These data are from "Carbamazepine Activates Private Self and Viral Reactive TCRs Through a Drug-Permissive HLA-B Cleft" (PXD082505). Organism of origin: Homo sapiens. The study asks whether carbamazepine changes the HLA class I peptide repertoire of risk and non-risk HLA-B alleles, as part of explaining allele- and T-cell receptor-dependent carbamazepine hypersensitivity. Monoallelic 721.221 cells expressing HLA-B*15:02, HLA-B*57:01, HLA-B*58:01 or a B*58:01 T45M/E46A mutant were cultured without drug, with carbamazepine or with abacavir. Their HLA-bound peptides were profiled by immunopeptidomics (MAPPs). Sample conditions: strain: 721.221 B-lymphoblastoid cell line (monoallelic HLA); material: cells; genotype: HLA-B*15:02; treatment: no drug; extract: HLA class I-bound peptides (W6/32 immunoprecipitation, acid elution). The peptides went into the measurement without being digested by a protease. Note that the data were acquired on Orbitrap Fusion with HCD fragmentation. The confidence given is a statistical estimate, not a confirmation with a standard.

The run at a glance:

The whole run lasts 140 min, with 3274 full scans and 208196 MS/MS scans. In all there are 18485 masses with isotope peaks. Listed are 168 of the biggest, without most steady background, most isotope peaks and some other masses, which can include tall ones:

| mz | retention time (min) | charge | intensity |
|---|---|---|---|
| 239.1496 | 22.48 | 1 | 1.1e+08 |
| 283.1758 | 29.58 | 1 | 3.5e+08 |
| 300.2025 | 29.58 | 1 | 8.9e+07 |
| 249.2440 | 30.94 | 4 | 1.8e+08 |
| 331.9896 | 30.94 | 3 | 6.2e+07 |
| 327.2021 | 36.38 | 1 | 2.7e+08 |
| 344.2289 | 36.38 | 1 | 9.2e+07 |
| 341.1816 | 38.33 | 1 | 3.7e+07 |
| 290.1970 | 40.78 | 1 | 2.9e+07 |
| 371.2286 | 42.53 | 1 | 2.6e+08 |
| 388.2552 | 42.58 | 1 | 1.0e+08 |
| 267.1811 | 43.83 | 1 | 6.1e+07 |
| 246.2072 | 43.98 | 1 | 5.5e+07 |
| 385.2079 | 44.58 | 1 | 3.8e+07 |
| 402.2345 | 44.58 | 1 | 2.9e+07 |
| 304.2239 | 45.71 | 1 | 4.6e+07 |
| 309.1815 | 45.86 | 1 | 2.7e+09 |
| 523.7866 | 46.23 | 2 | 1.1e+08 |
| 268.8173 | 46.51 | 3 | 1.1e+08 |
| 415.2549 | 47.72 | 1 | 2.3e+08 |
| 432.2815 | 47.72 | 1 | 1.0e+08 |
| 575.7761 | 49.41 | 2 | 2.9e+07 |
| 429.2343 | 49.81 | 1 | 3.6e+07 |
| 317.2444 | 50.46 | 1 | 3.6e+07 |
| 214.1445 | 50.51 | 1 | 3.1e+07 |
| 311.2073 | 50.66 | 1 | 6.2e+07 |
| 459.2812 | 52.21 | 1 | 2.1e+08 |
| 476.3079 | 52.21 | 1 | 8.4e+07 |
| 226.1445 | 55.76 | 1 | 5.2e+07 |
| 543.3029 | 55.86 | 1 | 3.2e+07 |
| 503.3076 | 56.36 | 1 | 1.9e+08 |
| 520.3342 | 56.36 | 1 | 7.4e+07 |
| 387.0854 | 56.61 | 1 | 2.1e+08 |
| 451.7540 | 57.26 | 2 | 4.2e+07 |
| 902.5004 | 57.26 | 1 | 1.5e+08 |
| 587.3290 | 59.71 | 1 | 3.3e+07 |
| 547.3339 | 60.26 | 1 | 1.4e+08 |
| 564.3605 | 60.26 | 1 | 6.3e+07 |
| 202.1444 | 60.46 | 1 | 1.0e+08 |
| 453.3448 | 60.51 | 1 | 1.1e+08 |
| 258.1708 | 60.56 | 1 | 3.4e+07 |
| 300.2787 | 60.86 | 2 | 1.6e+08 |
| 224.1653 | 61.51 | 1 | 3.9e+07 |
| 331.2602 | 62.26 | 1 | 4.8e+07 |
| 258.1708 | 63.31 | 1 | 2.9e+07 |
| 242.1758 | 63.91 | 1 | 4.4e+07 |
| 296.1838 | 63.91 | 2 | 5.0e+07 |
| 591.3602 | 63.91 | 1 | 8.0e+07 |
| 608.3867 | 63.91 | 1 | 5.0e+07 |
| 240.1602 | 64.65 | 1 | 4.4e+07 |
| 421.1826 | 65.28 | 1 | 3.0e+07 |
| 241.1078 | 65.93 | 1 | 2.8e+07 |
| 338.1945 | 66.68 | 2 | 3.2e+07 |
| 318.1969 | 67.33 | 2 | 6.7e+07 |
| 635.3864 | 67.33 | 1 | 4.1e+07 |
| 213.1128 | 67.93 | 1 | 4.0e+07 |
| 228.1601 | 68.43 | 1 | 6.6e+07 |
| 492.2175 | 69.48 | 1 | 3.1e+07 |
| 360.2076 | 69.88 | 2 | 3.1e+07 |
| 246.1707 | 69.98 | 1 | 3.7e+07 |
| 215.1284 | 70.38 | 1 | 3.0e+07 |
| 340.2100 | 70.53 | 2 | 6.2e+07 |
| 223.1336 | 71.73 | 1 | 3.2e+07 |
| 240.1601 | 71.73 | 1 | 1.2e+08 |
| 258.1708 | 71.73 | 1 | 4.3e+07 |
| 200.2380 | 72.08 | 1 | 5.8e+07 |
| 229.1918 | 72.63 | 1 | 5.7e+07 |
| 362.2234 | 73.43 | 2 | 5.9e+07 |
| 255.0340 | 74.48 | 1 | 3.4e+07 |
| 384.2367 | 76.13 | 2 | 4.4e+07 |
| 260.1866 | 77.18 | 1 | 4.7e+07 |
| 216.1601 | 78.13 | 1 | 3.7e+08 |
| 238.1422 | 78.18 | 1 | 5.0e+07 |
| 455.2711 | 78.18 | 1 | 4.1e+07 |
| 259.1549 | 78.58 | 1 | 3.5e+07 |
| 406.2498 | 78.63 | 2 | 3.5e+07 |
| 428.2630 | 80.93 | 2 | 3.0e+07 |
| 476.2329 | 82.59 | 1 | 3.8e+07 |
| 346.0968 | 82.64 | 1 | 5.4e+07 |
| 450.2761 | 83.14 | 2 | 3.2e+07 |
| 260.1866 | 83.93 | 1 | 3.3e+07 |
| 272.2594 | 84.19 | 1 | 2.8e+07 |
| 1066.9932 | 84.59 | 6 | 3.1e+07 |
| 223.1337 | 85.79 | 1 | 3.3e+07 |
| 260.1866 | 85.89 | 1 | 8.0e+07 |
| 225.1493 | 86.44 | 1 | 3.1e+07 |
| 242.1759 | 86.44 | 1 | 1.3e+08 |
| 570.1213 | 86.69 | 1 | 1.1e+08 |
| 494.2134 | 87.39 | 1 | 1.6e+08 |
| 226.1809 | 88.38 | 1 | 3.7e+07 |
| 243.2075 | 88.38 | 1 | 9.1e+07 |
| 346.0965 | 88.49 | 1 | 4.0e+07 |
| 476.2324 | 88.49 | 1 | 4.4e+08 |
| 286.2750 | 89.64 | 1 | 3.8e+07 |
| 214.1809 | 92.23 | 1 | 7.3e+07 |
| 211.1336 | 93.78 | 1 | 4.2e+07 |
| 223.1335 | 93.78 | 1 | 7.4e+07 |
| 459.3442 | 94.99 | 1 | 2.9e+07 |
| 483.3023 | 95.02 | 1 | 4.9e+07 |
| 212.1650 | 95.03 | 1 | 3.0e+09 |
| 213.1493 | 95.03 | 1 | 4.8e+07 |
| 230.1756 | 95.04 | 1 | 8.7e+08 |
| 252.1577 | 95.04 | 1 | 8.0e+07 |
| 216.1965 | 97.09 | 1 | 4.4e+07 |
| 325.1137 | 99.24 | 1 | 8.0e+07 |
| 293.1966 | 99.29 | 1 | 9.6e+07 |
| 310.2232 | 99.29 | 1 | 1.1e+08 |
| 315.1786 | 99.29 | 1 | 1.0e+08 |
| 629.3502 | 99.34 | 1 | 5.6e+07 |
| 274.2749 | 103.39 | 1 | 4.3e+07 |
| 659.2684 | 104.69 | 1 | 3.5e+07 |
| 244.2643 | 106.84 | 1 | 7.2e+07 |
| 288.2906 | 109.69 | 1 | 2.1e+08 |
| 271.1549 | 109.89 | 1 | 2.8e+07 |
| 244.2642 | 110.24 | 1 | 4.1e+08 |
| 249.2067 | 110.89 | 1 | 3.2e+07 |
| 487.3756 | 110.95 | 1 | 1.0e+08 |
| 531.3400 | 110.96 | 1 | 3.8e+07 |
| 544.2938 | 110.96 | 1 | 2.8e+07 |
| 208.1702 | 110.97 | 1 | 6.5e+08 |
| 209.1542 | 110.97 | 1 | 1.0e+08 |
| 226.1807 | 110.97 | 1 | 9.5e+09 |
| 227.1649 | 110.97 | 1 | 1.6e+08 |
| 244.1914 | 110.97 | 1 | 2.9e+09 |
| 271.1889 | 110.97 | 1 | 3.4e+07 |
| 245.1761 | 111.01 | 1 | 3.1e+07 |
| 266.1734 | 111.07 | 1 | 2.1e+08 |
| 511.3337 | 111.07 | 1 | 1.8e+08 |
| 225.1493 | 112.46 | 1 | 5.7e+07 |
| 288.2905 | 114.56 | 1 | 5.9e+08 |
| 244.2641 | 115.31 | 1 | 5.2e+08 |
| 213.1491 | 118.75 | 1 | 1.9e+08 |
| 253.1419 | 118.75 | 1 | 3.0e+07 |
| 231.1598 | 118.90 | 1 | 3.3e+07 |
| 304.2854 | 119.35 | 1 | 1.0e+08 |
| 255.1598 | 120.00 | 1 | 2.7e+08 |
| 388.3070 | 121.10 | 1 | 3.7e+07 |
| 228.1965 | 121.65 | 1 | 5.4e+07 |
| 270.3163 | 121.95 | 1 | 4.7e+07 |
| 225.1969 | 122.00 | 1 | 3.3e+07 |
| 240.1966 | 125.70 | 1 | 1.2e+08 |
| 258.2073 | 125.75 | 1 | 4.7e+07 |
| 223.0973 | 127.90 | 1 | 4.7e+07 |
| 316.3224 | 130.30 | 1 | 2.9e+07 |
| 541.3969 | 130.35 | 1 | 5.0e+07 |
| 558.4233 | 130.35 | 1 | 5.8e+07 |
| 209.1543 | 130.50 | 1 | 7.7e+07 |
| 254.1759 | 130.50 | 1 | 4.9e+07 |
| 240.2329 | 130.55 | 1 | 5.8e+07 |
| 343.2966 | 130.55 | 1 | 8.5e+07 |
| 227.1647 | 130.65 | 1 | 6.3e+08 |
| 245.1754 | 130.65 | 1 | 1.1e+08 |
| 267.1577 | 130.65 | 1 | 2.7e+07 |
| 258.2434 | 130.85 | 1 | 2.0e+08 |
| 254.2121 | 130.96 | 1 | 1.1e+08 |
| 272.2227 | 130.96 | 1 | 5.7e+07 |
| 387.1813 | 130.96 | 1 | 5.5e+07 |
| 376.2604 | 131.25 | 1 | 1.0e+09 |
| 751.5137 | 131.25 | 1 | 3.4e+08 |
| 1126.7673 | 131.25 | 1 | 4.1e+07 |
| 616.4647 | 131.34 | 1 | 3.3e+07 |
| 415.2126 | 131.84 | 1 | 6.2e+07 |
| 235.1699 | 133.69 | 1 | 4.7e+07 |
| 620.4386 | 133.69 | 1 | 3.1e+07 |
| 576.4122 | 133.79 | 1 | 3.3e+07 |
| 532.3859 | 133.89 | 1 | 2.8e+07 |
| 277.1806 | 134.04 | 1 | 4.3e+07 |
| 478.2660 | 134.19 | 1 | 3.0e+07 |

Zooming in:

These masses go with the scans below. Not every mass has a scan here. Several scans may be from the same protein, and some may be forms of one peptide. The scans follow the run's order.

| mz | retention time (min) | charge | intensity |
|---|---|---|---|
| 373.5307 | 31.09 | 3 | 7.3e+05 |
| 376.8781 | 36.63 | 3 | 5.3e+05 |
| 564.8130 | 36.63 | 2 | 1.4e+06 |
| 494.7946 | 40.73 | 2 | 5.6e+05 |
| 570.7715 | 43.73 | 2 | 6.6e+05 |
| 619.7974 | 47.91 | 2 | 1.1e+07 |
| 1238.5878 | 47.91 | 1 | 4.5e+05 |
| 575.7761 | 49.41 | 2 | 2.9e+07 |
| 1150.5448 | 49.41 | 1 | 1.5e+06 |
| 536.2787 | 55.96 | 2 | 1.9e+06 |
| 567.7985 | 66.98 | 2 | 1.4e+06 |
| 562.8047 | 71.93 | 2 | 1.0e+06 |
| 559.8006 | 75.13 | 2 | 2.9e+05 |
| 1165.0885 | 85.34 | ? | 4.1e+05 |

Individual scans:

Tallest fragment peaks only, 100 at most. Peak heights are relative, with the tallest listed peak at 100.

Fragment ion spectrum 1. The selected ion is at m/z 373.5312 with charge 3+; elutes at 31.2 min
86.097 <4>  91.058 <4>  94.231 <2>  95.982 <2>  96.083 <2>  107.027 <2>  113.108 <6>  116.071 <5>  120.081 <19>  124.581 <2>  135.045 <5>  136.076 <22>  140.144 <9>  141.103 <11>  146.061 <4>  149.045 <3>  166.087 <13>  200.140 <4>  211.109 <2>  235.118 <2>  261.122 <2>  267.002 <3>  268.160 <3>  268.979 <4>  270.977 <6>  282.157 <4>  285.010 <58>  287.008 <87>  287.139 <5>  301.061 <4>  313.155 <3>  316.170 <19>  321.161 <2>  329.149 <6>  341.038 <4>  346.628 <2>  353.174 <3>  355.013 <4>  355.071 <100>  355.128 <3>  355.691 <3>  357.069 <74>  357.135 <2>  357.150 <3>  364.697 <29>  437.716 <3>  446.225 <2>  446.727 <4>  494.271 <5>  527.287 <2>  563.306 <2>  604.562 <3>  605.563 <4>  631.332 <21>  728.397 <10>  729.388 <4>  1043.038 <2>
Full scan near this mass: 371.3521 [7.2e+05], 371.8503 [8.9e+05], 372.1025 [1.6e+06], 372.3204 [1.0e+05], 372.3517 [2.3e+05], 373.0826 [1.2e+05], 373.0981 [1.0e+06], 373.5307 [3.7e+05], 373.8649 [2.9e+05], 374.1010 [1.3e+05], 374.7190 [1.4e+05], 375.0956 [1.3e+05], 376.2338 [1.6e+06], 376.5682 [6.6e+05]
Interpretation: NLYPHRTAF
Confidence: firm, 99%
Not ruled out: none found
Peak labels:
  364.697 y6++
  136.076 imm(Y)
  631.332 y5
  316.170 y5++
  120.081 imm(F)
  166.087 y1
  728.397 y6
  494.271 y4
  86.097 imm(L/I)
  200.140 a2
  355.691 y6-H2O++
  437.716 y7-NH3++
  313.155 b5++
  211.109 b2-NH3
  446.225 y7++
  563.306 internal PHRTA

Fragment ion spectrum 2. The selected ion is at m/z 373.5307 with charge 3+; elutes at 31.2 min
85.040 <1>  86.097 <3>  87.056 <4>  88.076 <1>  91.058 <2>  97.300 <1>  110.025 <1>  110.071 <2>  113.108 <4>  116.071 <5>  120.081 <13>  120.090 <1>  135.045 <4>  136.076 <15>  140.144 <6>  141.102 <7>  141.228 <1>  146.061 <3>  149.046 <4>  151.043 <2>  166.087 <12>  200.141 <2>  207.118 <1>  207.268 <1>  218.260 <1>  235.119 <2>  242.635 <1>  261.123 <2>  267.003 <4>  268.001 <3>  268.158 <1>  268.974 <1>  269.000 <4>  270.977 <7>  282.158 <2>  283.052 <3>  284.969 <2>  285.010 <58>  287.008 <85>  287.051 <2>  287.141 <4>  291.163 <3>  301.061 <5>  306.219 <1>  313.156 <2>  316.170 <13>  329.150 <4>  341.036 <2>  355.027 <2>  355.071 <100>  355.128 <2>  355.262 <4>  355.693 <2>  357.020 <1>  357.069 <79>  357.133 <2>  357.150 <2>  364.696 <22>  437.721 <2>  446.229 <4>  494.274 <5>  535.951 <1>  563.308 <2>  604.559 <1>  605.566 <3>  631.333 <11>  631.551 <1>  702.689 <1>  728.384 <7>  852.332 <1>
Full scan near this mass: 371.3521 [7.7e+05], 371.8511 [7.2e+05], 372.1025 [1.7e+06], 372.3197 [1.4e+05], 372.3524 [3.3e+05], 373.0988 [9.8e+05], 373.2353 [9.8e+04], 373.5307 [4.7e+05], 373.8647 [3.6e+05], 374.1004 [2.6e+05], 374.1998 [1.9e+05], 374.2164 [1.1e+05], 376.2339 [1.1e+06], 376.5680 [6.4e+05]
Same precursor as scan 1 and at about the same time. Shared peaks include scan 1's b5++, y1, y4, y5, y5++, y6, y6++ and y7++.
Interpretation: NLYPHRTAF
Confidence: firm, 99%
Not ruled out: none found
Peak labels:
  364.696 y6++
  136.076 imm(Y)
  316.170 y5++
  120.081 imm(F)
  166.087 y1
  631.333 y5
  728.384 y6
  494.274 y4
  446.229 y7++
  87.056 a1
  86.097 imm(L/I)
  563.308 internal PHRTA
  355.693 y6-H2O++
  110.071 imm(H)
  200.141 a2
  313.156 b5++

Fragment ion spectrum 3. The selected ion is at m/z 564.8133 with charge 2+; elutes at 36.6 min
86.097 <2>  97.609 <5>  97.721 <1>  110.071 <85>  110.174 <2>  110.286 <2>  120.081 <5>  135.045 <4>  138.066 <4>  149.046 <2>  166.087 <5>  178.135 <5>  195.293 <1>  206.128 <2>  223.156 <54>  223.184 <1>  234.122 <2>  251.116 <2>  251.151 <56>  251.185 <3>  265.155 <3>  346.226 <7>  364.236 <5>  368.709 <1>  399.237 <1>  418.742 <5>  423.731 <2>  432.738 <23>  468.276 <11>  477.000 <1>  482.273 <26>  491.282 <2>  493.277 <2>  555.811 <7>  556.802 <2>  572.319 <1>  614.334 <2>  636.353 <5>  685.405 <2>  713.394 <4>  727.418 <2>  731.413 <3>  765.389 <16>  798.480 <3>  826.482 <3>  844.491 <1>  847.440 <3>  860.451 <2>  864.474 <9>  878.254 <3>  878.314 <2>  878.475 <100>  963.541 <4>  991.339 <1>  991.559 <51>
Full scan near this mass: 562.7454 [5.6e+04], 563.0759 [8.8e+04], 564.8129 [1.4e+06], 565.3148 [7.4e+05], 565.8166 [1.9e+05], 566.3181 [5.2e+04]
Interpretation: HLIERSQVF
Confidence: firm, 99%
Not ruled out: none found
Peak labels:
  878.475 y7
  110.071 imm(H)
  251.151 b2
  223.156 a2
  991.559 y8
  482.273 b8++
  432.738 b7++
  765.389 y6
  864.474 b7
  346.226 b3-H2O
  555.811 parent-H2O++
  120.081 imm(F)
  364.236 b3
  166.087 y1
  636.353 y5
  963.541 b8
  265.155 y2
  847.440 b7-NH3
  493.277 b4
  423.731 b7-H2O++
  86.097 imm(L/I)
  368.709 b6++
  399.237 internal IER

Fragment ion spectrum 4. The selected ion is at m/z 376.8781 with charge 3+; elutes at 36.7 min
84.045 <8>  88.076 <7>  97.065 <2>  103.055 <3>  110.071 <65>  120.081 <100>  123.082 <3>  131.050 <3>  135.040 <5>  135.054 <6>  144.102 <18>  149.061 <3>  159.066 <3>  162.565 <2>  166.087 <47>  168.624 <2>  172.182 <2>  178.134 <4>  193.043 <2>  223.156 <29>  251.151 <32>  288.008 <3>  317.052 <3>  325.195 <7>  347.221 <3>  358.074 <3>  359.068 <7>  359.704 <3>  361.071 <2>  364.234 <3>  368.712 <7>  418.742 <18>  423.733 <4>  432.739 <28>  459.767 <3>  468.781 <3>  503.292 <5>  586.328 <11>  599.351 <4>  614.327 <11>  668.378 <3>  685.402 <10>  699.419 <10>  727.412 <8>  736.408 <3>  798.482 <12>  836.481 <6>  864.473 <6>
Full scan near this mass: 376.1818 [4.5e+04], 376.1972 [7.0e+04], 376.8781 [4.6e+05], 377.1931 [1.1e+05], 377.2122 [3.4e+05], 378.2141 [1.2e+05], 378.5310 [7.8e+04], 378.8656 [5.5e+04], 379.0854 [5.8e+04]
The same neutral mass as scan 3, in a different charge state and at about the same time. Recurring here: that scan's b2, b3, b6++, b7, b7++ and y1.
Interpretation: HLIERSQVF
Confidence: firm, 99%
Not ruled out: none found
Peak labels:
  120.081 imm(F)
  110.071 imm(H)
  166.087 y1
  251.151 b2
  223.156 a2
  432.739 b7++
  84.045 imm(E-H2O)
  368.712 b6++
  325.195 b5++
  836.481 a7
  864.473 b7
  423.733 b7-H2O++
  364.234 b3
  736.408 b6
  359.704 b6-H2O++

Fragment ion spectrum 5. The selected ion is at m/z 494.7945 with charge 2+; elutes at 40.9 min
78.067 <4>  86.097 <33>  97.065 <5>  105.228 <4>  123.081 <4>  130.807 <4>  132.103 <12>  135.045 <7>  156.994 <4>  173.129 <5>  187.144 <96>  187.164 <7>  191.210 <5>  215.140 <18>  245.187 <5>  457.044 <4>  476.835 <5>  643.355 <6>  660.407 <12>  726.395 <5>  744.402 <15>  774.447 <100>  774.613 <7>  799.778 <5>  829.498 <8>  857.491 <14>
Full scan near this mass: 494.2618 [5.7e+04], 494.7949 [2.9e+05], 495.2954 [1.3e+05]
Interpretation: TLNARTSIL
Confidence: fair, 80%
Not ruled out: anything else (speculative, 20%)
Peak labels:
  774.447 y7
  187.144 a2
  86.097 imm(L/I)
  215.140 b2
  744.402 b7
  857.491 b8
  132.103 y1
  660.407 y6
  829.498 a8
  245.187 y2
  726.395 b7-H2O

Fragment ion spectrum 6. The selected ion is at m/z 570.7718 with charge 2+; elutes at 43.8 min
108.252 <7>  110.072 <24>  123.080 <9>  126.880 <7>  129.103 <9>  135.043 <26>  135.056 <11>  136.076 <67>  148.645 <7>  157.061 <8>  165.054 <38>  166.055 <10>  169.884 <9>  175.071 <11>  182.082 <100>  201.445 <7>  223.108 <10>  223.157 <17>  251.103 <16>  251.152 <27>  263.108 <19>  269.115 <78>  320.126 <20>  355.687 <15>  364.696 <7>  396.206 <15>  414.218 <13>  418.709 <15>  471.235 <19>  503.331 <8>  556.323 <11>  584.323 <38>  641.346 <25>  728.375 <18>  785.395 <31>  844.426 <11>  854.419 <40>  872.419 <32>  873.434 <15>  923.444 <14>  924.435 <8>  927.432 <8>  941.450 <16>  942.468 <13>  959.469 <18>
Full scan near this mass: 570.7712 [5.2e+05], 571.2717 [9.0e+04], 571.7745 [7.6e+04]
Interpretation: HLYGLGSGSSY
Confidence: firm, 99%
Not ruled out: none found
Peak labels:
  182.082 y1
  269.115 y2
  136.076 imm(Y)
  854.419 b9-H2O
  584.323 b5
  872.419 b9
  785.395 b8
  251.152 b2
  641.346 b6
  110.072 imm(H)
  471.235 b4
  959.469 b10
  728.375 b7
  223.157 a2
  251.103 y2-H2O
  941.450 b10-H2O
  355.687 b7-H2O++
  396.206 b3-H2O
  414.218 b3
  175.071 internal SS
  556.323 a5
  157.061 internal SS-H2O
  364.696 b7++

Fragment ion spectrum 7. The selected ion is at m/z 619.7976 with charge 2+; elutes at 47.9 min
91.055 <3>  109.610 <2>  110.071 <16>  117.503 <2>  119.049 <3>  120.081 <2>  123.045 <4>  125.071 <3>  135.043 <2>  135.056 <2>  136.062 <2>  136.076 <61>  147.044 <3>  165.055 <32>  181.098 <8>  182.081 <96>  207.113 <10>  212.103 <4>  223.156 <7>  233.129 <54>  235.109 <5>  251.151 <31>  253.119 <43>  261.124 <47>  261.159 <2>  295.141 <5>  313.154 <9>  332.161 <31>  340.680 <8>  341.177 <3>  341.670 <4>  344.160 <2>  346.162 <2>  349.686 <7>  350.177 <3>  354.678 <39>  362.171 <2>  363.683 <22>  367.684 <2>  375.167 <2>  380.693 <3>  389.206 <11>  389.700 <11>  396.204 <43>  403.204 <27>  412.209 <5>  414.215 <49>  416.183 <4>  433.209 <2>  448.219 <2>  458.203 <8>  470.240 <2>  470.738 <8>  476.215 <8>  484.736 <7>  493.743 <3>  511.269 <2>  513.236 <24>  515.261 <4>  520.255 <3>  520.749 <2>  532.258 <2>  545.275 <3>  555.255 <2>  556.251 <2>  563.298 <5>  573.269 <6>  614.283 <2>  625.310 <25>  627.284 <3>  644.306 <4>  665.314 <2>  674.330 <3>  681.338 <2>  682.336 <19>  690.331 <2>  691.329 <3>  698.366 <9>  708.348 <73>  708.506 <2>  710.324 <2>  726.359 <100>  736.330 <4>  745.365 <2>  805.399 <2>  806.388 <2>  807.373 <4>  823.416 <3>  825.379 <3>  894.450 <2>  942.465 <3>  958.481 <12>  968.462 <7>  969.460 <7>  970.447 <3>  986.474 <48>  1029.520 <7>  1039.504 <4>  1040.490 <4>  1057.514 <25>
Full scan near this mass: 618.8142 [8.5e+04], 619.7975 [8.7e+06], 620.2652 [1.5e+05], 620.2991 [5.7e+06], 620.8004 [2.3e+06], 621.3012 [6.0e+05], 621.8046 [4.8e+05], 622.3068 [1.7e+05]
Interpretation: HLYPNTPYAY
Confidence: firm, 99%
Not ruled out: none found
Peak labels:
  726.359 b6
  182.081 y1
  708.348 b6-H2O
  136.076 imm(Y)
  233.129 internal YP-CO
  414.215 b3
  986.474 b8
  261.124 internal YP
  253.119 y2
  396.204 b3-H2O
  354.678 b6-H2O++
  332.161 internal PYA
  251.151 b2
  403.204 b7-H2O++
  625.310 b5
  1057.514 b9
  513.236 y4
  363.683 b6++
  110.071 imm(H)
  958.481 a8
  313.154 internal PNT
  698.366 a6
  476.215 internal YPNT
  484.736 b8-H2O++
  1029.520 a9
  969.460 b8-H2O M+1
  223.156 a2
  968.462 b8-H2O
  573.269 internal PNTPY
  235.109 y2-H2O
  295.141 internal PNT-H2O
  412.209 b7++
  1040.490 b9-NH3
  1039.504 b9-H2O
  212.103 internal PN
  644.306 internal PNTPYA
  416.183 y3
  807.373 y7-H2O
  825.379 y7
  520.255 b9-H2O++
  823.416 b7
  493.743 b8++
  806.388 b7-NH3
  433.209 internal TPYA
  614.283 y5
  344.160 internal TPY-H2O
  375.167 internal YPN
  362.171 internal TPY
  520.749 b9-NH3++
  805.399 b7-H2O
  511.269 b4

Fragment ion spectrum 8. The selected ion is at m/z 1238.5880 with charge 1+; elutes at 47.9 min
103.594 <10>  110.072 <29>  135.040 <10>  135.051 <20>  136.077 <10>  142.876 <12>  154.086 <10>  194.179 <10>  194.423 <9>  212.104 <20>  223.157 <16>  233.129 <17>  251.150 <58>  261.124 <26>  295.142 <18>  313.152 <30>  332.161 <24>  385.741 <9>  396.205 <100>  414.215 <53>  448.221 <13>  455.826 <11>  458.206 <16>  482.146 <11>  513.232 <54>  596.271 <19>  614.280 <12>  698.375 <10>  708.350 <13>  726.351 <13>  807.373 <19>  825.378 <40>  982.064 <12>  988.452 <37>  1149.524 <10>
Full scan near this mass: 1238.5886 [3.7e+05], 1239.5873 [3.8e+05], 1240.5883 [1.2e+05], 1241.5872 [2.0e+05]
Same neutral mass as scan 7, in a different charge state and at about the same time. Shared peaks include that scan's b2, b3, b6, y4, y5 and y7.
Interpretation: HLYPNTPYAY
Confidence: good, 90%
Not ruled out: none found
Peak labels:
  251.150 b2
  513.232 y4
  414.215 b3
  825.378 y7
  988.452 y8
  313.152 internal PNT
  110.072 imm(H)
  261.124 internal YP
  332.161 internal PYA
  212.104 internal PN
  807.373 y7-H2O
  596.271 y5-H2O
  295.142 internal PNT-H2O
  233.129 internal YP-CO
  223.157 a2
  726.351 b6
  708.350 b6-H2O
  614.280 y5
  136.077 imm(Y)

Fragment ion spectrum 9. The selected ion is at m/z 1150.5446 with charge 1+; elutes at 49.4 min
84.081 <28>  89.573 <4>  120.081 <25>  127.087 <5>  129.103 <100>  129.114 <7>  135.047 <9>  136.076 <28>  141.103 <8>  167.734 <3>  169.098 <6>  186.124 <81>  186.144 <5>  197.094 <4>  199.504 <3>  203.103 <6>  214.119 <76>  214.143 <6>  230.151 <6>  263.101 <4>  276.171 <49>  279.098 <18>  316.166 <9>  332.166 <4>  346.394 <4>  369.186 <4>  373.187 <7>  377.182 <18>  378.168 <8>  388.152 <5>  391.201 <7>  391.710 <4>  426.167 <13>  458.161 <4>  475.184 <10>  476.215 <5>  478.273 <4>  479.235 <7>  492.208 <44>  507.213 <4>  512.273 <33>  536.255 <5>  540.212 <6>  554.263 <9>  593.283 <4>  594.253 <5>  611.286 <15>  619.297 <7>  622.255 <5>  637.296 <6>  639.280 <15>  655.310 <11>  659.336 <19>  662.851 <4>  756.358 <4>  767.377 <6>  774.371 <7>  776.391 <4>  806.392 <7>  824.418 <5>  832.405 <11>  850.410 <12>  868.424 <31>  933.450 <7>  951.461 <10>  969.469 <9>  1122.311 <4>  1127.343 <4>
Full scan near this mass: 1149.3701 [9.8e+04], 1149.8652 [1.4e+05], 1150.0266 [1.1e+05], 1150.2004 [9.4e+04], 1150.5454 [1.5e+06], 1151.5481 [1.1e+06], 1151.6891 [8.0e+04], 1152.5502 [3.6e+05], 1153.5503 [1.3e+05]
Interpretation: NVYDFKTTY
Confidence: firm, 99%
Not ruled out: none found
Peak labels:
  186.124 a2
  214.119 b2
  276.171 internal FK
  492.208 b4
  512.273 y4
  868.424 b7
  136.076 imm(Y)
  84.081 imm(K-NH3)
  120.081 imm(F)
  659.336 y5
  279.098 internal YD
  377.182 b3
  639.280 b5
  611.286 a5
  426.167 internal YDF
  850.410 b7-H2O
  475.184 b4-NH3
  951.461 b8-H2O
  969.469 b8
  554.263 internal YDFK
  378.168 internal VYD
  774.371 y6
  391.201 internal DFK
  230.151 internal KT
  767.377 b6
  203.103 internal TT
  622.255 b5-NH3
  756.358 y6-H2O
  263.101 internal DF

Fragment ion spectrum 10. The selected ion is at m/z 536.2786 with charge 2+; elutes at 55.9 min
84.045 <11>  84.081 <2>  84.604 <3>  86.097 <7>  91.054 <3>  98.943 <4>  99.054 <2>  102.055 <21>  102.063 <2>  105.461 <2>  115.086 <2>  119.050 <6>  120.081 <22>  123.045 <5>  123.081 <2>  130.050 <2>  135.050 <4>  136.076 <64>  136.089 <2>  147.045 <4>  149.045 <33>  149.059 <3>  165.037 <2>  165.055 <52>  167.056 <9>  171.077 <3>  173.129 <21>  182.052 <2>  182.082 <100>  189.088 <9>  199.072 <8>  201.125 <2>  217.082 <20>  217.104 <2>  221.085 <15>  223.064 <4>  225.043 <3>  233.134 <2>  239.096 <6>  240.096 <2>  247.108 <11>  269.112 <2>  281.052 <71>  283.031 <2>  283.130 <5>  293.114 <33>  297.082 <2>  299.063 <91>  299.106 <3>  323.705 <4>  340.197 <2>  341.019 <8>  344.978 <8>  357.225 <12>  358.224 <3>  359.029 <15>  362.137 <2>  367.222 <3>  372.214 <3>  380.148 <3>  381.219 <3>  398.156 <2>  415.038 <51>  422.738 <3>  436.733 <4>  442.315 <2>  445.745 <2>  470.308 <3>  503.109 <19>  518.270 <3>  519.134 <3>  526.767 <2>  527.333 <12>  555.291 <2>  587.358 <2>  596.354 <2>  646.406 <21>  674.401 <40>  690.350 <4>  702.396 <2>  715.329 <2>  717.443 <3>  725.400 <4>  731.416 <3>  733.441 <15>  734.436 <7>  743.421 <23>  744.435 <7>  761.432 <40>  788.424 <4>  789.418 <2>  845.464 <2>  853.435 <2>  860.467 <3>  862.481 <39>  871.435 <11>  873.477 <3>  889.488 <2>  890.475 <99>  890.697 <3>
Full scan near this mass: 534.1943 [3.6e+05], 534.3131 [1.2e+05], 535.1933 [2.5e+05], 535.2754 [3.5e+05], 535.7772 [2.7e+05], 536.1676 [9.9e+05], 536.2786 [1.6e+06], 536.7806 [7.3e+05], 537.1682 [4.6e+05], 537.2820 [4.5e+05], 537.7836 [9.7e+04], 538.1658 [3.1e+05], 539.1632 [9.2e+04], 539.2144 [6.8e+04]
Interpretation: SLRLGFSEY
Confidence: firm, 99%
Not ruled out: none found
Peak labels:
  182.082 y1
  890.475 b8
  136.076 imm(Y)
  761.432 b7
  674.401 b6
  862.481 a8
  293.114 y2-H2O
  743.421 b7-H2O
  120.081 imm(F)
  102.055 imm(E)
  646.406 a6
  173.129 a2
  217.082 internal SE
  733.441 a7
  527.333 b5
  357.225 b3
  871.435 y7
  84.045 imm(E-H2O)
  189.088 internal SE-CO
  199.072 internal SE-H2O
  86.097 imm(L/I)
  436.733 b8-H2O++
  380.148 y3-H2O
  470.308 b4
  381.219 b7++
  372.214 b7-H2O++
  201.125 b2
  445.745 b8++
  715.329 y6
  398.156 y3
  442.315 a4
  340.197 b3-NH3

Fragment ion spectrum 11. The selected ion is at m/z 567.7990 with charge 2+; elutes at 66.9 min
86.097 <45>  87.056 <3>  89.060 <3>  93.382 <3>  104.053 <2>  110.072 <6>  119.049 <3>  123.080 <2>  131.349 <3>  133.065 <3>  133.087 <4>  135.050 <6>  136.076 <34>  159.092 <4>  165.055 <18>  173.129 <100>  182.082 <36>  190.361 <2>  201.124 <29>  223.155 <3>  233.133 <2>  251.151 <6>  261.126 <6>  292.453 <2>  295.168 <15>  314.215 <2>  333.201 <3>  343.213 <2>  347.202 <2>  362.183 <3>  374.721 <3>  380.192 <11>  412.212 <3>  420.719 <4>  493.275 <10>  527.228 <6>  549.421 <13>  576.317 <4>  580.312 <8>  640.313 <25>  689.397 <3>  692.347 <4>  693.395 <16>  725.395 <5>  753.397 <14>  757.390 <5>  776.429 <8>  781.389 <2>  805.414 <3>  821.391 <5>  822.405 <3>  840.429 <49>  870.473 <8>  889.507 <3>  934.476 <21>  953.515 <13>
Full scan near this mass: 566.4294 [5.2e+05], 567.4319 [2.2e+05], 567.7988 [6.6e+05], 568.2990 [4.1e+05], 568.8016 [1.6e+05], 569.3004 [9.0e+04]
Interpretation: SLLEHIM[+15.9949]IY
Confidence: firm, 99%
Not ruled out: none found
Peak labels:
  173.129 a2
  840.429 b7
  86.097 imm(L/I)
  182.082 y1
  136.076 imm(Y)
  201.124 b2
  934.476 y7
  693.395 b6
  295.168 y2
  953.515 b8
  380.192 internal LEH
  493.275 internal LLEH
  580.312 b5
  870.473 y7-CH4SO
  776.429 b7-CH4SO
  527.228 internal EHIM[+15.9949]
  251.151 internal HI
  261.126 internal IM[+15.9949]
  110.072 imm(H)
  757.390 y6-CH4SO
  821.391 y6
  420.719 b7++
  692.347 y5
  223.155 internal HI-CO
  362.183 internal LEH-H2O
  104.053 imm(M)
  347.202 b6++
  233.133 internal IM[+15.9949]-CO

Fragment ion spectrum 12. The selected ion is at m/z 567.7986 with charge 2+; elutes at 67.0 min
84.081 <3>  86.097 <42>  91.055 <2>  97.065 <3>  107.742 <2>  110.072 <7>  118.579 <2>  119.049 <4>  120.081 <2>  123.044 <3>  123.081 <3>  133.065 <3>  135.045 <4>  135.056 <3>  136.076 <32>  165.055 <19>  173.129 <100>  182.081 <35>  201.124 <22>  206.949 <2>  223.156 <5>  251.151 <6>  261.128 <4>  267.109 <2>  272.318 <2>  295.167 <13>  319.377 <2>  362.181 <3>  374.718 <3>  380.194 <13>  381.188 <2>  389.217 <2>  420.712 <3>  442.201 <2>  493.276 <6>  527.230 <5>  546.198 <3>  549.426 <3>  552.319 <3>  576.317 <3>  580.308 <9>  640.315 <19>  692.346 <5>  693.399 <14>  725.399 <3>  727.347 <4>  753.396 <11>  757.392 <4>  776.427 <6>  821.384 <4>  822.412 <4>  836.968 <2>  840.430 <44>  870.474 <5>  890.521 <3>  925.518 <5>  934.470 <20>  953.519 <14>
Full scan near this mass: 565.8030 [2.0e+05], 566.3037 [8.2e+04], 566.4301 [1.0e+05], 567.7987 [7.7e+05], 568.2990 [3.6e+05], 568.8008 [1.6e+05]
Same precursor as scan 11 and at about the same time. The peaks in common include scan 11's b7, b7++, b8, y1, y2, y5, y6 and y7.
Interpretation: SLLEHIM[+15.9949]IY
Confidence: firm, 99%
Not ruled out: none found
Peak labels:
  173.129 a2
  840.430 b7
  86.097 imm(L/I)
  182.081 y1
  136.076 imm(Y)
  201.124 b2
  934.470 y7
  693.399 b6
  953.519 b8
  380.194 internal LEH
  295.167 y2
  580.308 b5
  110.072 imm(H)
  251.151 internal HI
  493.276 internal LLEH
  776.427 b7-CH4SO
  925.518 a8
  870.474 y7-CH4SO
  223.156 internal HI-CO
  527.230 internal EHIM[+15.9949]
  692.346 y5
  822.412 b7-H2O
  757.392 y6-CH4SO
  261.128 internal IM[+15.9949]
  821.384 y6
  362.181 internal LEH-H2O
  552.319 a5
  420.712 b7++
  267.109 internal EH
  442.201 y3

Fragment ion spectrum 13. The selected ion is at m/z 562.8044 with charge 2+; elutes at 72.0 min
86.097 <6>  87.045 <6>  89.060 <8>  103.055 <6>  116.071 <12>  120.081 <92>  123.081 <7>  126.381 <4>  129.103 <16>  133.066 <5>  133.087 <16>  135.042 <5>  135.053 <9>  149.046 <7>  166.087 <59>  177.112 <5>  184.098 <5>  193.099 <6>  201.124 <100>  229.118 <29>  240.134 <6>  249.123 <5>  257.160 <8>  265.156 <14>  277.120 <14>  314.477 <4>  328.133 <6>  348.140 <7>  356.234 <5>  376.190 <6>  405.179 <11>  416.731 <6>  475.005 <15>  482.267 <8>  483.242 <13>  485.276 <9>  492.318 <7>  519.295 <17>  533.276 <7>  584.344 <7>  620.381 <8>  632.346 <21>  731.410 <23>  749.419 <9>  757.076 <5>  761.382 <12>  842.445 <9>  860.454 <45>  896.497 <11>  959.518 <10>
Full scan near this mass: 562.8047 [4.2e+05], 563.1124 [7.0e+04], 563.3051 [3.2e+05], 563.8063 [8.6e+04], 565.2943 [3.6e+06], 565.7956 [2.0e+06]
Interpretation: DLFEQKVVF
Confidence: firm, 99%
Not ruled out: none found
Peak labels:
  201.124 a2
  120.081 imm(F)
  166.087 y1
  860.454 b7
  229.118 b2
  731.410 y6-H2O
  265.156 y2
  277.120 internal FE
  761.382 b6
  405.179 internal FEQ
  896.497 y7
  959.518 b8
  749.419 y6
  842.445 b7-H2O
  485.276 internal EQKV
  620.381 y5
  257.160 internal QK
  492.318 y4
  533.276 internal FEQK
  376.190 b3
  86.097 imm(L/I)
  249.123 internal FE-CO

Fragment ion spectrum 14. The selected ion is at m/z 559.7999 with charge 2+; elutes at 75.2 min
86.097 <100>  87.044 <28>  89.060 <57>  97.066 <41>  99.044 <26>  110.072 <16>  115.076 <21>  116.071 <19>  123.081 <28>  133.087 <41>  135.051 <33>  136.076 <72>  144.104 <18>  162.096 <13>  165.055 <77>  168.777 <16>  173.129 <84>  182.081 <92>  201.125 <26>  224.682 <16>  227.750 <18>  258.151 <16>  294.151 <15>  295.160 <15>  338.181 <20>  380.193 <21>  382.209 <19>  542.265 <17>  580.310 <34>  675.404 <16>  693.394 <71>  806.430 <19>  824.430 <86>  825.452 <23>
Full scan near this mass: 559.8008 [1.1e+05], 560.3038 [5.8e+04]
Compared with scan 12, the neutral mass is about 16.00 Da lighter. The peaks in common include that scan's b2, b5, b6, y1 and y2. Moved by the same mass: scan 12's b7 to 824.430.
Interpretation: SLLEHIMIY
Confidence: firm, 98%
Not ruled out: none found
Peak labels:
  86.097 imm(L/I)
  182.081 y1
  824.430 b7
  173.129 a2
  136.076 imm(Y)
  693.394 b6
  580.310 b5
  201.125 b2
  380.193 internal LEH
  806.430 b7-H2O
  110.072 imm(H)
  295.160 y2

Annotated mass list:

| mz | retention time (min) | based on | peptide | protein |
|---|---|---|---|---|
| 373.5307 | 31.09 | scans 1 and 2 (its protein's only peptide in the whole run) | NLYPHRTAF | ZNF518B (rests on one peptide) |
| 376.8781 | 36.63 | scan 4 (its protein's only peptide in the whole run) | HLIERSQVF | ADA2 (rests on one peptide) |
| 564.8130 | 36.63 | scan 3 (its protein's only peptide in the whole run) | HLIERSQVF | ADA2 (rests on one peptide) |
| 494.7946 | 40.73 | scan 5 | TLNARTSIL (uncertain) | MCM6, if the peptide is right |
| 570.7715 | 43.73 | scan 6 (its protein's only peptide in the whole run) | HLYGLGSGSSY | CNOT7 (rests on one peptide) |
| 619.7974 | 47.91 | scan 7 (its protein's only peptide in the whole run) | HLYPNTPYAY | APEX1 (rests on one peptide) |
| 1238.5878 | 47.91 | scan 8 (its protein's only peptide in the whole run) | HLYPNTPYAY | APEX1 (rests on one peptide) |
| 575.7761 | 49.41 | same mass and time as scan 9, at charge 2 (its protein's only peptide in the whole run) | NVYDFKTTY | SSU72 (rests on one peptide) |
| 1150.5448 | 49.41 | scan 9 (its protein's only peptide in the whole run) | NVYDFKTTY | SSU72 (rests on one peptide) |
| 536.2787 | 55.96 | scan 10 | SLRLGFSEY | MCM6 |
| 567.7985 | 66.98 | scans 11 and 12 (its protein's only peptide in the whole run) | SLLEHIM[+15.9949]IY | PDE10A (rests on one peptide) |
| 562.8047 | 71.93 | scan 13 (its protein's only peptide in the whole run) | DLFEQKVVF | MLLT6 (rests on one peptide) |
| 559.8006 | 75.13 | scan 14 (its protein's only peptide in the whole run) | SLLEHIMIY | PDE10A (rests on one peptide) |
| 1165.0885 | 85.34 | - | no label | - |